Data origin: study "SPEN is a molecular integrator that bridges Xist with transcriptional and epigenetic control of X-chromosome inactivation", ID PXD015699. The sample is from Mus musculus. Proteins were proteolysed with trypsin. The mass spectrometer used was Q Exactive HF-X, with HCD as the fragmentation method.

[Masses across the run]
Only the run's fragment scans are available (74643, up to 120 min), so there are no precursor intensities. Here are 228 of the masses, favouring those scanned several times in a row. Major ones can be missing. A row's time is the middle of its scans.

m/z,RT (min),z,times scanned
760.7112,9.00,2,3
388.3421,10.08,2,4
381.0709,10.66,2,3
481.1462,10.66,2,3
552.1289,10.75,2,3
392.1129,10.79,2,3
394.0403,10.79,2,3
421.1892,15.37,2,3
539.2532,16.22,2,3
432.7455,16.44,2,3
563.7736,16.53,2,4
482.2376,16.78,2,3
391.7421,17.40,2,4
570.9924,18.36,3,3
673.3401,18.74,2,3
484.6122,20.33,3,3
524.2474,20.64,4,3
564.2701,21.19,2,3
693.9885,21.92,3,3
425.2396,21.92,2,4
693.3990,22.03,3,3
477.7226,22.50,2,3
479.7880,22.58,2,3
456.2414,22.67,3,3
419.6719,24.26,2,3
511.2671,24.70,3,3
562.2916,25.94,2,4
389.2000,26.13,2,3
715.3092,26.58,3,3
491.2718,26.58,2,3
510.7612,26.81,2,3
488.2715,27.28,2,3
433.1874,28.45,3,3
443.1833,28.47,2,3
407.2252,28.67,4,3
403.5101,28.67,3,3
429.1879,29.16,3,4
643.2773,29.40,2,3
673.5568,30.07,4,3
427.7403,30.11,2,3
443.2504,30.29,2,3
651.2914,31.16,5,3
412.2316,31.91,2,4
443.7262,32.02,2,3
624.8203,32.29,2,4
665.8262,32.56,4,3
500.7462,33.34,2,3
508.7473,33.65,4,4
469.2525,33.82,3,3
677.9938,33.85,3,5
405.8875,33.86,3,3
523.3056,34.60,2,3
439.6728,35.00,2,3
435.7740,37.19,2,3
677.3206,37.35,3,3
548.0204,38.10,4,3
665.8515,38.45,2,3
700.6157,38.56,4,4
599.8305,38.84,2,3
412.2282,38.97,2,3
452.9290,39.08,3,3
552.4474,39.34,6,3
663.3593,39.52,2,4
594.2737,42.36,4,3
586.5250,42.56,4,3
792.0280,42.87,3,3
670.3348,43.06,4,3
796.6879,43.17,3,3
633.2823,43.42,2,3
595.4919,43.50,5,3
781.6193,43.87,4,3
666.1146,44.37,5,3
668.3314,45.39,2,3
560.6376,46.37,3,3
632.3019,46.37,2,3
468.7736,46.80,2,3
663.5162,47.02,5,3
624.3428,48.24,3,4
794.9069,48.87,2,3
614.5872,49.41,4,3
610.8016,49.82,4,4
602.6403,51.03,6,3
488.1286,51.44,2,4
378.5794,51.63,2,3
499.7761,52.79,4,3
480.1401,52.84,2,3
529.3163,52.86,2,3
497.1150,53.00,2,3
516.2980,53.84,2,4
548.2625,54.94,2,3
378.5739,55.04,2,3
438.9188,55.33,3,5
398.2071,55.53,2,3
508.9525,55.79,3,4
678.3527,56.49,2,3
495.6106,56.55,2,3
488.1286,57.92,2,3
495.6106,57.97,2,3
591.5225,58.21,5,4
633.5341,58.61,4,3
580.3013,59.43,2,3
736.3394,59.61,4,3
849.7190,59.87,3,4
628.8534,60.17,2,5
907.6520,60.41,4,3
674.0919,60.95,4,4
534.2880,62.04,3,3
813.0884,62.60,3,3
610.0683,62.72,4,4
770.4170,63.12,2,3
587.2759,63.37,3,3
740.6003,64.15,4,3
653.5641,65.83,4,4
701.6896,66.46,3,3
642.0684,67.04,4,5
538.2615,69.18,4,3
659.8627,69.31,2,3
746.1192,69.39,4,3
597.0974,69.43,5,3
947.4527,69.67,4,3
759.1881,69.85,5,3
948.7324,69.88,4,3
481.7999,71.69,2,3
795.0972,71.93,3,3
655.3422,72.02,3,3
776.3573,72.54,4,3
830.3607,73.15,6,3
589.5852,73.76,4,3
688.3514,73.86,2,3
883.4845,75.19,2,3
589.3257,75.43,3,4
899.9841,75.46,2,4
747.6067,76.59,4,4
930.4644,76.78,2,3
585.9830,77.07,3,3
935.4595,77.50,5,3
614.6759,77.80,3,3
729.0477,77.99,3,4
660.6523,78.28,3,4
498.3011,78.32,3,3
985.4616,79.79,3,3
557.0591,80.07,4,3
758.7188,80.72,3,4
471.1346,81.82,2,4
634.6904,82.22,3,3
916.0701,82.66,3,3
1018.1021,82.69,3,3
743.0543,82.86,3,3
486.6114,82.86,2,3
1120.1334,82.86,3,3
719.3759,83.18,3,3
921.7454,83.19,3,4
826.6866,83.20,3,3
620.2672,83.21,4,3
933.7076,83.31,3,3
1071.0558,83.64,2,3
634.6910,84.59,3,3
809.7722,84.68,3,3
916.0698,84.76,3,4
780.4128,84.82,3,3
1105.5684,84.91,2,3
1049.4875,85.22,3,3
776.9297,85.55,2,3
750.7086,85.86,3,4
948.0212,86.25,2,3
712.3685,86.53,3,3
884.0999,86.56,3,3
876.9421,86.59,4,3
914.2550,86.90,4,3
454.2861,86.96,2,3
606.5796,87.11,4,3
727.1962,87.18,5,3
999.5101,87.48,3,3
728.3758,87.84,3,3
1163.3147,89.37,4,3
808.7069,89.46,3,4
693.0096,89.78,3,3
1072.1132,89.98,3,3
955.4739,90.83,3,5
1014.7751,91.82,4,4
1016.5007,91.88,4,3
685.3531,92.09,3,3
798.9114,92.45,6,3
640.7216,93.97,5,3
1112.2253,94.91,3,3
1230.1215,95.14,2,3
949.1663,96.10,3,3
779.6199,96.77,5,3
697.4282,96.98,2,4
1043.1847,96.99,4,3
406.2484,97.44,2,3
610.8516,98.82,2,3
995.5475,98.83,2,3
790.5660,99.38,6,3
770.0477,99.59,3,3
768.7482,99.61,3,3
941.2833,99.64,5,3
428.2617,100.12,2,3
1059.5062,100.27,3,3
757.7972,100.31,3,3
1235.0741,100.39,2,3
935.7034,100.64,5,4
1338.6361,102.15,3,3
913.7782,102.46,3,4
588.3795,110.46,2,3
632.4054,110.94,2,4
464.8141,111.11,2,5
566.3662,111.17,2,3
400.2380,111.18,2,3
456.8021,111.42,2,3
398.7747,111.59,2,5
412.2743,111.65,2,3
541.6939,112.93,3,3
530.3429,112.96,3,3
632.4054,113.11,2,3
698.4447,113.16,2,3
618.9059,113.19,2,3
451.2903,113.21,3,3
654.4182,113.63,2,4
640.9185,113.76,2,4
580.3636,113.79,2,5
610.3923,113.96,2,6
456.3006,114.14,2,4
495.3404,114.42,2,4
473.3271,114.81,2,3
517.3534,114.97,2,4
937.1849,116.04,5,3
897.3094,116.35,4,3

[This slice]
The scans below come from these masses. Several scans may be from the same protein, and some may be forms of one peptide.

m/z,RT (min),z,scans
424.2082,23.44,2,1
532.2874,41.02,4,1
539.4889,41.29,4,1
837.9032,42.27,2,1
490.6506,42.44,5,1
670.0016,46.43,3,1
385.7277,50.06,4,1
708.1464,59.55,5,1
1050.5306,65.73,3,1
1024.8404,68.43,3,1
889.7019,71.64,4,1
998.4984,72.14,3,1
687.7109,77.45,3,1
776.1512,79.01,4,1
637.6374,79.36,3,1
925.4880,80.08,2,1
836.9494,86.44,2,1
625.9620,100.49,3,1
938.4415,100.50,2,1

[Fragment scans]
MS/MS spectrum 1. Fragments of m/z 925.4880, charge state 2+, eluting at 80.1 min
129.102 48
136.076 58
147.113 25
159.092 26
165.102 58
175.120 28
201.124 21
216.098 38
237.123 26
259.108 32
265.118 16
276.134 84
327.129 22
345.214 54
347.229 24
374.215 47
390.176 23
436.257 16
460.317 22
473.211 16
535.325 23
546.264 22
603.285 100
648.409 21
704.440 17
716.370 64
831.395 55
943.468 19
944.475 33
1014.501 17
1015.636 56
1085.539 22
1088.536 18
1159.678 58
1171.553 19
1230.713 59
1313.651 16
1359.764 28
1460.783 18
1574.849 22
Fragment assignments: 147.113 = y1 +K, 347.229 = y3 +SL, 460.317 = y4 +L, 704.440 = y6 +ML, 1015.636 = y9 +PTI, 1159.678 = y11 +GS, 1230.713 = y12 +A, 1359.764 = y13 +E, 1574.849 = y15 +NT, 276.134 = b2 +FQ, 390.176 = b3 +N, 129.102 = y1-H2O, 259.108 = b2-NH3, 473.211 = b4-H2O, 216.098 = internal AGS
Likeliest peptide: FQNTEAGSPTIMLLSLK - 0.99
Source protein: Helicase-like transcription factor (Hltf, Q6PCN7)

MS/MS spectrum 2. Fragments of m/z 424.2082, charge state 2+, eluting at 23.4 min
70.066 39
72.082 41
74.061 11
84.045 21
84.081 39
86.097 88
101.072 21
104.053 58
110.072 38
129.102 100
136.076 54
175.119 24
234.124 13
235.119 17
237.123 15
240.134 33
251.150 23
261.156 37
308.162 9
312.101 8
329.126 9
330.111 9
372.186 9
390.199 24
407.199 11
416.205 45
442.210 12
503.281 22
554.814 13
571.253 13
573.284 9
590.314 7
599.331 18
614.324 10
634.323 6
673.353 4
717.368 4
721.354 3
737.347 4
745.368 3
Fragment assignments: nothing assigned
Likeliest peptide: no confident match

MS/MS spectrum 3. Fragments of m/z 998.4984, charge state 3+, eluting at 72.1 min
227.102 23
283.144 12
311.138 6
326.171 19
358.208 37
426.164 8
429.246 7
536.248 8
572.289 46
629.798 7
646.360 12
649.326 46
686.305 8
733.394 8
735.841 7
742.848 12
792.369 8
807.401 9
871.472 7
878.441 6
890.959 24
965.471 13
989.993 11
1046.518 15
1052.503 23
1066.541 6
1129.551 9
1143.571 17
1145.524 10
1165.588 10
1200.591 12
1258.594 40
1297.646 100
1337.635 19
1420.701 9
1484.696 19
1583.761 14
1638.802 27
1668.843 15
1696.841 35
Fragment assignments: 646.360 = y6, 733.394 = y7 +S, 1046.518 = y10 +PSE, 1143.571 = y11 +P, 572.289 = y11²⁺, 1200.591 = y12 +G, 1297.646 = y13 +P, 649.326 = y13²⁺, 871.472 = b7, 1129.551 = b9 +EE, 1258.594 = b10 +E, 629.798 = b10²⁺, 1484.696 = b12 +PE, 742.848 = b12²⁺, 1583.761 = b13 +V, 1696.841 = b14 +I, 1337.635 = b11-H2O, 1668.843 = a14, 227.102 = internal EP, 326.171 = internal PEV
Likeliest peptide: IPRFEEVEEEPEVIPGPPSESPGMLTK - 0.90
Source protein: U4/U6 small nuclear ribonucleoprotein Prp3 (Prpf3, Q922U1)
Likely interfering peptide: YFDSFGDLSSASAIM[Oxidation]GNAK, 2+, precursor 998.95. Ions: 311.138 = b2, 426.164 = b3, 536.248 = y5, 807.401 = y8, 878.441 = y9, 965.471 = y10, 1052.503 = y11, 1165.588 = y12

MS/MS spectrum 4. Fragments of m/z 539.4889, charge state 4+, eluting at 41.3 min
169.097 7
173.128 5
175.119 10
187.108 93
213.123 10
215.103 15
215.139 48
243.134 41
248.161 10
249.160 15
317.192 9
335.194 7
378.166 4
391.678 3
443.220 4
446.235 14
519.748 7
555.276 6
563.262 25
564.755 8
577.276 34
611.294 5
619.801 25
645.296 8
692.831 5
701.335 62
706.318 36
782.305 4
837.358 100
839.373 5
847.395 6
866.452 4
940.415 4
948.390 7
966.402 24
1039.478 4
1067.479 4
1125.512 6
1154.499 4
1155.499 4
Fragment assignments: 175.119 = y1 +R, 443.220 = y3 +HM, 645.296 = y5 +CV, 391.678 = y6²⁺ +H, 839.373 = y7 +G, 940.415 = y8 +T, 564.755 = y10²⁺ +ST, 782.305 = b7-H2O
Likeliest peptide: YGDSEFTVQSTTGHCVHMR - 0.90
Source protein: Heterogeneous nuclear ribonucleoprotein F (Hnrnpf, Q9Z2X1)
Likely interfering peptide: LEMEMEAAR, 2+, precursor 540.25. Ions: 243.134 = b2, 317.192 = y3, 446.235 = y4, 577.276 = y5, 706.318 = y6, 837.358 = y7, 966.402 = y8

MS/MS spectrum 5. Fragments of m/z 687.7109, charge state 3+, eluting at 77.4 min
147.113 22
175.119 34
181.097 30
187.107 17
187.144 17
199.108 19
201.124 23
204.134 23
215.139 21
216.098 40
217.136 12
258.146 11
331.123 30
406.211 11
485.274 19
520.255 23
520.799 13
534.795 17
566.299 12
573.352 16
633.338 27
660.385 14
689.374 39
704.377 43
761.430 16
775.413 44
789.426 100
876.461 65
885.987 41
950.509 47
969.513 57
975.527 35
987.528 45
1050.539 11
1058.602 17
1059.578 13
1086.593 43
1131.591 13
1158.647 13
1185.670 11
Fragment assignments: 147.113 = y1 +K, 204.134 = y2 +G, 406.211 = y4 +CV, 520.255 = y5 +N, 633.338 = y6 +L, 704.377 = y7 +A, 775.413 = y8 +A, 876.461 = y9 +T, 975.527 = y10 +V, 573.352 = b5, 660.385 = b6 +S, 789.426 = b7 +E, 987.528 = b9 +PT, 1086.593 = b10 +V, 1185.670 = b11 +V, 187.107 = y2-NH3, 969.513 = b9-H2O, 534.795 = b10-H2O²⁺, 761.430 = a7, 1058.602 = a10, 181.097 = internal PT-H2O, 199.108 = internal PT, 201.124 = internal TV
Likeliest peptide: RVLGFSEPTVVTAALNCVGK - 0.99
Source protein: U4/U6 small nuclear ribonucleoprotein Prp3 (Prpf3, Q922U1)

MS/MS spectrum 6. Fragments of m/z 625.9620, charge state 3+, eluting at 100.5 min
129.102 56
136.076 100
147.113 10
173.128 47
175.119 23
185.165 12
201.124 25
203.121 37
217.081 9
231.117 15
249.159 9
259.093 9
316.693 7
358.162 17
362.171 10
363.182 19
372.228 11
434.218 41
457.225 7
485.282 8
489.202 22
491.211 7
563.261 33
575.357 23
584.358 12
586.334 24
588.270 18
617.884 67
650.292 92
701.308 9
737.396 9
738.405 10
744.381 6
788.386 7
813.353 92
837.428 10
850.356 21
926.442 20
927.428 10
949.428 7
Fragment assignments: 175.119 = y1 +R, 363.182 = y3 +MG, 434.218 = y4 +A, 563.261 = y5 +E, 650.292 = y6 +S, 813.353 = y7 +Y, 926.442 = y8 +L, 231.117 = b2 +MV, 489.202 = b4 +EE, 588.270 = b5 +V, 850.356 = b7 +FD, 949.428 = b8 +V, 203.121 = a2, 217.081 = internal SE, 259.093 = internal EE, 358.162 = internal VEE, 362.171 = internal VFD, 491.211 = internal EVFD, 136.076 = Imm-Y
Likeliest peptide: MVEEVFDVLYSEAMGR at M+1 - 0.99
Source protein: General transcription factor II-I repeat domain-containing protein 1 (Gtf2ird1, Q9JI57)

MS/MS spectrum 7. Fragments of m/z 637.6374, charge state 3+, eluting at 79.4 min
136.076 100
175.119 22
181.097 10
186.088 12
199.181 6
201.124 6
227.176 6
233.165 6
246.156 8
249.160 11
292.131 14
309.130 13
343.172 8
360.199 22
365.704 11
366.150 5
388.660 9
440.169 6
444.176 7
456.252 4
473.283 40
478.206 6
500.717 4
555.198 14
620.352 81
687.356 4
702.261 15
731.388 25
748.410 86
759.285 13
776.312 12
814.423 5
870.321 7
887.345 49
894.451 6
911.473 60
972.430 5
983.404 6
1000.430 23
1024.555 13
Fragment assignments: 175.119 = y1 +R, 246.156 = y2 +A, 360.199 = y3 +N, 473.283 = y4 +L, 620.352 = y5 +F, 748.410 = y6 +Q, 911.473 = y7 +Y, 1024.555 = y8 +L, 309.130 = b3 +GNH, 440.169 = b4 +M, 555.198 = b5 +D, 702.261 = b6 +F, 759.285 = b7 +G, 887.345 = b8 +Q, 444.176 = b8²⁺, 1000.430 = b9 +L, 500.717 = b9²⁺, 343.172 = y3-NH3, 456.252 = y4-NH3, 731.388 = y6-NH3, 894.451 = y7-NH3, 870.321 = b8-NH3, 983.404 = b9-NH3, 972.430 = a9, 186.088 = internal GQ, 292.131 = internal YQ, 136.076 = Imm-Y
Likeliest peptide: GNHMDFGQLYQFLNAR - 0.99
Source protein: RWD domain-containing protein 2B (Rwdd2b, Q99M03)

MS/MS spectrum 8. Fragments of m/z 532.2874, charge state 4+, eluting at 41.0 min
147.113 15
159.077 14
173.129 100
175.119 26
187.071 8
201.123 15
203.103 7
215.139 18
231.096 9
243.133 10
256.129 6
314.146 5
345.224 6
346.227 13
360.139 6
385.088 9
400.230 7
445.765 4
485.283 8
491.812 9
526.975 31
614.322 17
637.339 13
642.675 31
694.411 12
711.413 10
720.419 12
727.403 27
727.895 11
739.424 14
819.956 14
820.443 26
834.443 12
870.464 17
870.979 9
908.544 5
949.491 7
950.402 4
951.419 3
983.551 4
Fragment assignments: 147.113 = y1 +K, 983.551 = y8, 727.403 = y12²⁺, 819.956 = y14²⁺ +GK, 870.464 = y15²⁺ +T, 642.675 = y17³⁺ +DA, 201.123 = b2 +TV, 173.129 = a2
Likeliest peptide: TVDATGKEVELTHRMPTLK - 0.90
Source protein: U4/U6 small nuclear ribonucleoprotein Prp3 (Prpf3, Q922U1)

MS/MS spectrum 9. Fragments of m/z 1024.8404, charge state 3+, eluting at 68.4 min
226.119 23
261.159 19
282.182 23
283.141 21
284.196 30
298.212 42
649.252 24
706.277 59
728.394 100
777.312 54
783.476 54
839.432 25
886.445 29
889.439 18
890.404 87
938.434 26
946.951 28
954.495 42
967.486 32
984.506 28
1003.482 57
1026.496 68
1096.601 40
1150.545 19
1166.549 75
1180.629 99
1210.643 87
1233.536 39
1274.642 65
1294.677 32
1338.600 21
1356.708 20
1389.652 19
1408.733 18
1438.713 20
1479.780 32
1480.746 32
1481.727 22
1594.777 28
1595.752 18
Fragment assignments: 728.394 = y6, 984.506 = y8 +QQ, 1180.629 = y10 +PV, 1294.677 = y11 +N, 886.445 = b7, 946.951 = b15²⁺, 839.432 = y7-NH3, 967.486 = y8-NH3, 938.434 = b15-NH3²⁺
Likeliest peptide: QIIRDMEKLDEMEFNPVQQPQLNEK - 0.60
Source protein: WW domain-binding protein 11 (Wbp11, Q923D5), if the peptide is right

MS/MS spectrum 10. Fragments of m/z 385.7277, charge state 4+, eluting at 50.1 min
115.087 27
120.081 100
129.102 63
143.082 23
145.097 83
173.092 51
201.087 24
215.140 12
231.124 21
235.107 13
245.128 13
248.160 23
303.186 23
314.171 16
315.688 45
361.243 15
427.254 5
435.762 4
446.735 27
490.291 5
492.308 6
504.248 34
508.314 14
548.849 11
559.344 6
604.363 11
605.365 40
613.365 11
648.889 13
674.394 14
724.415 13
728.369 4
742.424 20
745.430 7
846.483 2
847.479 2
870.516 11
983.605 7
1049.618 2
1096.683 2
Fragment assignments: 248.160 = y2 +TK, 361.243 = y3 +L, 508.314 = y4 +F, 605.365 = y5 +P, 303.186 = y5²⁺, 742.424 = y6 +H, 870.516 = y7 +K, 435.762 = y7²⁺, 983.605 = y8 +L, 492.308 = y8²⁺, 1096.683 = y9 +L, 548.849 = y9²⁺, 613.365 = y10²⁺ +E, 648.889 = y11²⁺ +A, 490.291 = y13³⁺ +TA, 173.092 = b2 +AT, 129.102 = y1-H2O, 724.415 = y6-H2O, 427.254 = y7-NH3²⁺, 604.363 = y10-H2O²⁺, 145.097 = a2, 115.087 = internal AA-CO, 143.082 = internal AA, 201.087 = internal AE, 215.140 = internal LT, 245.128 = internal PF, 314.171 = internal AEL, 120.081 = Imm-F
Likeliest peptide: ATAAELLKHPFLTK - 0.99
Source protein: Serine/threonine-protein kinase PAK 4 (Pak4, Q8BTW9)

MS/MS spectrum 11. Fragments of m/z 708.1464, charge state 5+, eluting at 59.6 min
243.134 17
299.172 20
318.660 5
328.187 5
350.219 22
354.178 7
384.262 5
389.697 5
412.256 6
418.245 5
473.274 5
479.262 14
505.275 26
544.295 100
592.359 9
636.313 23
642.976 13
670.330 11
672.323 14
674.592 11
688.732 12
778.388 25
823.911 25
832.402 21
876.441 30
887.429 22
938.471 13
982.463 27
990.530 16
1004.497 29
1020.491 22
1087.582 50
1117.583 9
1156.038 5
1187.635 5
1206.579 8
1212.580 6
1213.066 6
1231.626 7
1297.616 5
Fragment assignments: 418.245 = y3 +KDR, 505.275 = y4 +S, 636.313 = y5 +M, 318.660 = y5²⁺, 354.178 = y6²⁺ +A, 778.388 = y7 +A, 389.697 = y7²⁺, 1206.579 = y11, 672.323 = y12²⁺ +H, 982.463 = y28³⁺, 350.219 = b3 +VHI, 479.262 = b4 +E, 823.911 = b16²⁺, 887.429 = b25³⁺
Likeliest peptide: VHIEIGPDGRVTGEADVEFATHEEAVAAMSKDR - 0.90
Source protein: Heterogeneous nuclear ribonucleoprotein F (Hnrnpf, Q9Z2X1)

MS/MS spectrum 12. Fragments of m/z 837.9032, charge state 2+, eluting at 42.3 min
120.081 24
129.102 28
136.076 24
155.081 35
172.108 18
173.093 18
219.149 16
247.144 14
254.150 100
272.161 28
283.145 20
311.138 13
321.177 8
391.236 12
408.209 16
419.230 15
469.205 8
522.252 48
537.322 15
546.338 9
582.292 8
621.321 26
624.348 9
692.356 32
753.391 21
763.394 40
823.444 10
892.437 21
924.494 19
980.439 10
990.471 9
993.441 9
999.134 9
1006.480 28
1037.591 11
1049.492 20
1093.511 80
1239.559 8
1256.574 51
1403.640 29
Fragment assignments: 321.177 = y3 +SSK, 408.209 = y4 +S, 522.252 = y5 +N, 621.321 = y6 +V, 692.356 = y7 +A, 763.394 = y8 +A, 892.437 = y9 +E, 1006.480 = y10 +N, 1093.511 = y11 +S, 1256.574 = y12 +Y, 1403.640 = y13 +F, 173.093 = b2 +AT, 272.161 = b3 +V, 419.230 = b4 +F, 582.292 = b5 +Y, 129.102 = y1-H2O, 1239.559 = y12-NH3, 155.081 = b2-H2O, 254.150 = b3-H2O, 391.236 = a4, 219.149 = internal VF-CO, 247.144 = internal VF, 283.145 = internal FY-CO, 311.138 = internal FY, 120.081 = Imm-F, 136.076 = Imm-Y
Likeliest peptide: ATVFYSNEAAVNSSSK - 0.99
Source protein: E3 ubiquitin-protein ligase RNF168 (Rnf168, Q80XJ2)

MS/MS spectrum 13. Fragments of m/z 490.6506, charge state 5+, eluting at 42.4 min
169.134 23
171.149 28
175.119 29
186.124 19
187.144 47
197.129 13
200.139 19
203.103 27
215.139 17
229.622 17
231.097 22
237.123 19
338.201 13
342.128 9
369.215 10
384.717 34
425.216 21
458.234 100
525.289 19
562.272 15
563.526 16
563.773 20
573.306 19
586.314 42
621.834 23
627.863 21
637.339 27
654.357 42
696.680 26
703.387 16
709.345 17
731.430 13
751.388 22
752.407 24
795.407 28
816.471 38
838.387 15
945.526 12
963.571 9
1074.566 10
Fragment assignments: 175.119 = y1 +R, 425.216 = y3 +YS, 562.272 = y4 +H, 709.345 = y5 +F, 237.123 = y5³⁺, 838.387 = y6 +E, 696.680 = y16³⁺, 795.407 = y12-NH3²⁺, 171.149 = a2
Likeliest peptide: VVYTDHQRLELEKEFHYSR - 0.90
Source protein: Homeobox protein CDX-1 (Cdx1, P18111)

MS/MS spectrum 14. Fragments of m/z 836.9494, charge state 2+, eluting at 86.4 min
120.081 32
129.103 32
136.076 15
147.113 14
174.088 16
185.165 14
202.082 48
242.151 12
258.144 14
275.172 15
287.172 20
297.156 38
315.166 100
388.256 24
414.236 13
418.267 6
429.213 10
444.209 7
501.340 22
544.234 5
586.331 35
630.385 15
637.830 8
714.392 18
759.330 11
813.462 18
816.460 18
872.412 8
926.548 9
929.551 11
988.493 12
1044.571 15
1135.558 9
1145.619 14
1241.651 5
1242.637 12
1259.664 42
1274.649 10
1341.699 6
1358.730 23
Fragment assignments: 147.113 = y1 +K, 275.172 = y2 +Q, 388.256 = y3 +I, 501.340 = y4 +I, 630.385 = y5 +E, 816.460 = y6 +W, 929.551 = y7 +L, 1044.571 = y8 +D, 1145.619 = y9 +T, 1259.664 = y10 +N, 1358.730 = y11 +V, 202.082 = b2 +NS, 315.166 = b3 +L, 414.236 = b4 +V, 129.103 = y1-H2O, 258.144 = y2-NH3, 1241.651 = y10-H2O, 1242.637 = y10-NH3, 1341.699 = y11-NH3, 297.156 = b3-H2O, 174.088 = a2, 287.172 = a3, 242.151 = internal IQ, 429.213 = internal LWE, 444.209 = internal NTDL
Likeliest peptide: NSLVNTDLWEIIQK - 0.99
Source protein: E3 ubiquitin-protein ligase RNF168 (Rnf168, Q80XJ2)
Likely interfering peptide: AYLFAHVADFVPSEESDLVGTLK, 3+, precursor 836.76. Ions: 418.267 = y4, 988.493 = b9, 1135.558 = b10, 1274.649 = y12

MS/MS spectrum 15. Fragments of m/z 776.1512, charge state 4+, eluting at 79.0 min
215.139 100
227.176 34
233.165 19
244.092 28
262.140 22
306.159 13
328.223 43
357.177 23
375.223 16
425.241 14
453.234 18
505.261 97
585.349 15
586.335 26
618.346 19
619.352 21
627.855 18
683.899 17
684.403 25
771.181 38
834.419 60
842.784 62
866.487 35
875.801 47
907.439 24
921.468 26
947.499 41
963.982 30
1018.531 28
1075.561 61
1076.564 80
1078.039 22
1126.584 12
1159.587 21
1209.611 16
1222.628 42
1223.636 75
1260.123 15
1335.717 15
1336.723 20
Fragment assignments: 907.439 = y16²⁺, 963.982 = y17²⁺ +L, 1260.123 = y22²⁺, 244.092 = b2 +QD, 357.177 = b3 +I, 1223.636 = y11-NH3, 453.234 = b4-NH3, 328.223 = internal ILT
Likeliest peptide: QDIILTTYNILTHDYGTKDDSPLHSIK - 0.60
Source protein: Helicase-like transcription factor (Hltf, Q6PCN7), if the peptide is right

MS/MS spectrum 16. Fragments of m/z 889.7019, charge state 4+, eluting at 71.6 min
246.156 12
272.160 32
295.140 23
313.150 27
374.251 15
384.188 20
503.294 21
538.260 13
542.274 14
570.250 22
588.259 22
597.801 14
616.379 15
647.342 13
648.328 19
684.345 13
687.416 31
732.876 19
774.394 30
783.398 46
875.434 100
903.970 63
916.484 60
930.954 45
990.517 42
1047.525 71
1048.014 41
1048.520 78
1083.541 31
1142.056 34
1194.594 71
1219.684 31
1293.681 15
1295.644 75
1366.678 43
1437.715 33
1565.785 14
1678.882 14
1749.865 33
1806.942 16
Fragment assignments: 246.156 = y2 +AR, 374.251 = y3 +K, 503.294 = y4 +E, 616.379 = y5 +I, 687.416 = y6 +A, 916.484 = y8 +ND, 1047.525 = y9 +M, 1194.594 = y10 +F, 597.801 = y10²⁺, 1295.644 = y11 +T, 648.328 = y11²⁺, 1366.678 = y12 +A, 1437.715 = y13 +A, 1749.865 = y16 +PSQ, 875.434 = y16²⁺, 588.259 = b6, 1083.541 = b10, 542.274 = b10²⁺, 1293.681 = b12 +PI, 647.342 = b12²⁺, 732.876 = b14²⁺ +GN, 1565.785 = b15 +T, 783.398 = b15²⁺, 1678.882 = b16 +I, 1806.942 = b17 +Q, 903.970 = b17²⁺, 930.954 = y17-NH3²⁺, 570.250 = b6-H2O, 774.394 = b15-H2O²⁺, 295.140 = internal SQP-H2O, 313.150 = internal SQP, 384.188 = internal PSQA, 1048.520 = y9 isotope
Likeliest peptide: TPSSSQPERLPIGNTIQPSQAATFMNDAIEKAR - 0.98
Source protein: U4/U6 small nuclear ribonucleoprotein Prp3 (Prpf3, Q922U1)

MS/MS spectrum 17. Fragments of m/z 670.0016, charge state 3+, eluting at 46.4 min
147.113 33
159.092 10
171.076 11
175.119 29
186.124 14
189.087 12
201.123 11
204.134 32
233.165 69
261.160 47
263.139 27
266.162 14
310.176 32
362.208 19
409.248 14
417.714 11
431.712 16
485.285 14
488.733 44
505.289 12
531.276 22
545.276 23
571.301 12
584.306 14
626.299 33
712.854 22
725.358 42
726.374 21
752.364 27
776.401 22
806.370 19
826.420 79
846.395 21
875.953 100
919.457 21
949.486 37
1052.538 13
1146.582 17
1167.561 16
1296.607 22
Fragment assignments: 147.113 = y1 +K, 204.134 = y2 +G, 806.370 = y8, 919.457 = y9 +L, 1146.582 = y12 +GGI, 725.358 = b6, 431.712 = b7²⁺ +H, 488.733 = b9²⁺ +GG, 545.276 = b10²⁺ +I, 752.364 = b14²⁺, 846.395 = b16²⁺ +MG, 186.124 = y2-H2O
Likeliest peptide: ERPENVHGGILADDMGLGK - 0.99
Source protein: Helicase-like transcription factor (Hltf, Q6PCN7)

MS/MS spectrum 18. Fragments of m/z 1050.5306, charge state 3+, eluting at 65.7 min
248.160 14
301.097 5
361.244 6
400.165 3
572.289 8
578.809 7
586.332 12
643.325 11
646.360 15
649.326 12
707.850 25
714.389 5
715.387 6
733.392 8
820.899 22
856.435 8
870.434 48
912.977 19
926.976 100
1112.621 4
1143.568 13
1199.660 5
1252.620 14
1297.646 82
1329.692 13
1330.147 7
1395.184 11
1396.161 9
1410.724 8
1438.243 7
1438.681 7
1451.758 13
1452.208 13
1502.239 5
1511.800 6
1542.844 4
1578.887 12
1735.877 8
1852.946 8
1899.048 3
Compared with scan 3, this peptide measures about 156.10 Da heavier. Shared peaks include scan 3's y6, y7, y11, y11²⁺, y13 and y13²⁺. Shifted by that mass, divided by the ion's charge: that scan's b10²⁺ to 707.850 (b11²⁺ here), b12²⁺ to 820.899 (b13²⁺ here), b14 to 1852.946 (b15 here).
Fragment assignments: 248.160 = y2 +TK, 361.244 = y3 +L, 646.360 = y6 +PGM, 733.392 = y7 +S, 1143.568 = y11, 572.289 = y11²⁺, 1297.646 = y13 +PG, 649.326 = y13²⁺, 1410.724 = y14 +I, 1735.877 = y17 +PEV, 578.809 = b9²⁺, 643.325 = b10²⁺ +E, 707.850 = b11²⁺ +E, 820.899 = b13²⁺ +PE, 870.434 = b14²⁺ +V, 1852.946 = b15 +I, 926.976 = b15²⁺, 1252.620 = b22²⁺, 1395.184 = b25²⁺ +PGM, 1502.239 = b27²⁺ +LT, 715.387 = y7-H2O
Likeliest peptide: RIPRFEEVEEEPEVIPGPPSESPGMLTK - 0.90
Source protein: U4/U6 small nuclear ribonucleoprotein Prp3 (Prpf3, Q922U1)

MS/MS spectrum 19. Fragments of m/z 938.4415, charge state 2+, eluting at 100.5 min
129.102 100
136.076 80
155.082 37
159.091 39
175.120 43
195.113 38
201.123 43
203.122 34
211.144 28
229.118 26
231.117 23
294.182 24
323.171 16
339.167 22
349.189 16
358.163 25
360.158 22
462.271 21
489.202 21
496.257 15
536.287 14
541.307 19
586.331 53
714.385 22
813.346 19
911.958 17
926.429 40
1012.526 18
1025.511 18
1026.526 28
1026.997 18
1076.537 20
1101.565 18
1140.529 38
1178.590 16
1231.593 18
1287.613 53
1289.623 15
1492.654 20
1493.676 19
Fragment assignments: 175.120 = y1 +R, 813.346 = y7, 926.429 = y8 +L, 1025.511 = y9 +V, 1140.529 = y10 +D, 1287.613 = y11 +F, 231.117 = b2 +MV, 360.158 = b3 +E, 489.202 = b4 +E, 203.122 = a2, 358.163 = internal VEE, 136.076 = Imm-Y
Likeliest peptide: MVEEVFDVLYSEAMGR at M+1 - 0.99
Source protein: General transcription factor II-I repeat domain-containing protein 1 (Gtf2ird1, Q9JI57)

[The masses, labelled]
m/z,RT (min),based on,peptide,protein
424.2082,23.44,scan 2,unlabelled,-
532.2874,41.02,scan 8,TVDATGKEVELTHRMPTLK,Prpf3
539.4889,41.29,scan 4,YGDSEFTVQSTTGHCVHMR,Hnrnpf
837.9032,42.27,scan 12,ATVFYSNEAAVNSSSK,Rnf168
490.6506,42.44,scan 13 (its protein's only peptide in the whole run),VVYTDHQRLELEKEFHYSR,Cdx1 (rests on one peptide)
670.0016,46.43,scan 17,ERPENVHGGILADDMGLGK,Hltf
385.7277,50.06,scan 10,ATAAELLKHPFLTK,Pak4
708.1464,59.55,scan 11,VHIEIGPDGRVTGEADVEFATHEEAVAAMSKDR,Hnrnpf
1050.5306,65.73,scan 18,RIPRFEEVEEEPEVIPGPPSESPGMLTK,Prpf3
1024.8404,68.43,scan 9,QIIRDMEKLDEMEFNPVQQPQLNEK (uncertain),"Wbp11, if the peptide is right"
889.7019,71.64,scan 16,TPSSSQPERLPIGNTIQPSQAATFMNDAIEKAR,Prpf3
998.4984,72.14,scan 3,IPRFEEVEEEPEVIPGPPSESPGMLTK,Prpf3
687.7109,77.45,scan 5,RVLGFSEPTVVTAALNCVGK,Prpf3
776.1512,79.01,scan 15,QDIILTTYNILTHDYGTKDDSPLHSIK (uncertain),"Hltf, if the peptide is right"
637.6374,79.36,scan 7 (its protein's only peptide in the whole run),GNHMDFGQLYQFLNAR,Rwdd2b (rests on one peptide)
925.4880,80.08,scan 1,FQNTEAGSPTIMLLSLK,Hltf
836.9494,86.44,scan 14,NSLVNTDLWEIIQK,Rnf168
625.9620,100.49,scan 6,MVEEVFDVLYSEAMGR at M+1,Gtf2ird1
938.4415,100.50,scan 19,MVEEVFDVLYSEAMGR at M+1,Gtf2ird1

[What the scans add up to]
- Scans 1 and 17: 2 peptides of Helicase-like transcription factor (Hltf, Q6PCN7). These scans cover residues 282-300 and 891-907 of its 1003 residues. Scan 15 may belong here too.
- Scans 3, 5, 8, 16 and 18: 5 peptides of U4/U6 small nuclear ribonucleoprotein Prp3 (Prpf3, Q922U1). These scans cover residues 21-40, 112-139, 172-204 and 264-282 of its 683 residues.
- Scans 4 and 11: 2 peptides of Heterogeneous nuclear ribonucleoprotein F (Hnrnpf, Q9Z2X1). These scans cover residues 276-294 and 317-349 of its 415 residues.
- Scans 12 and 14: 2 peptides of E3 ubiquitin-protein ligase RNF168 (Rnf168, Q80XJ2). These scans cover residues 69-82 and 334-349 of its 565 residues.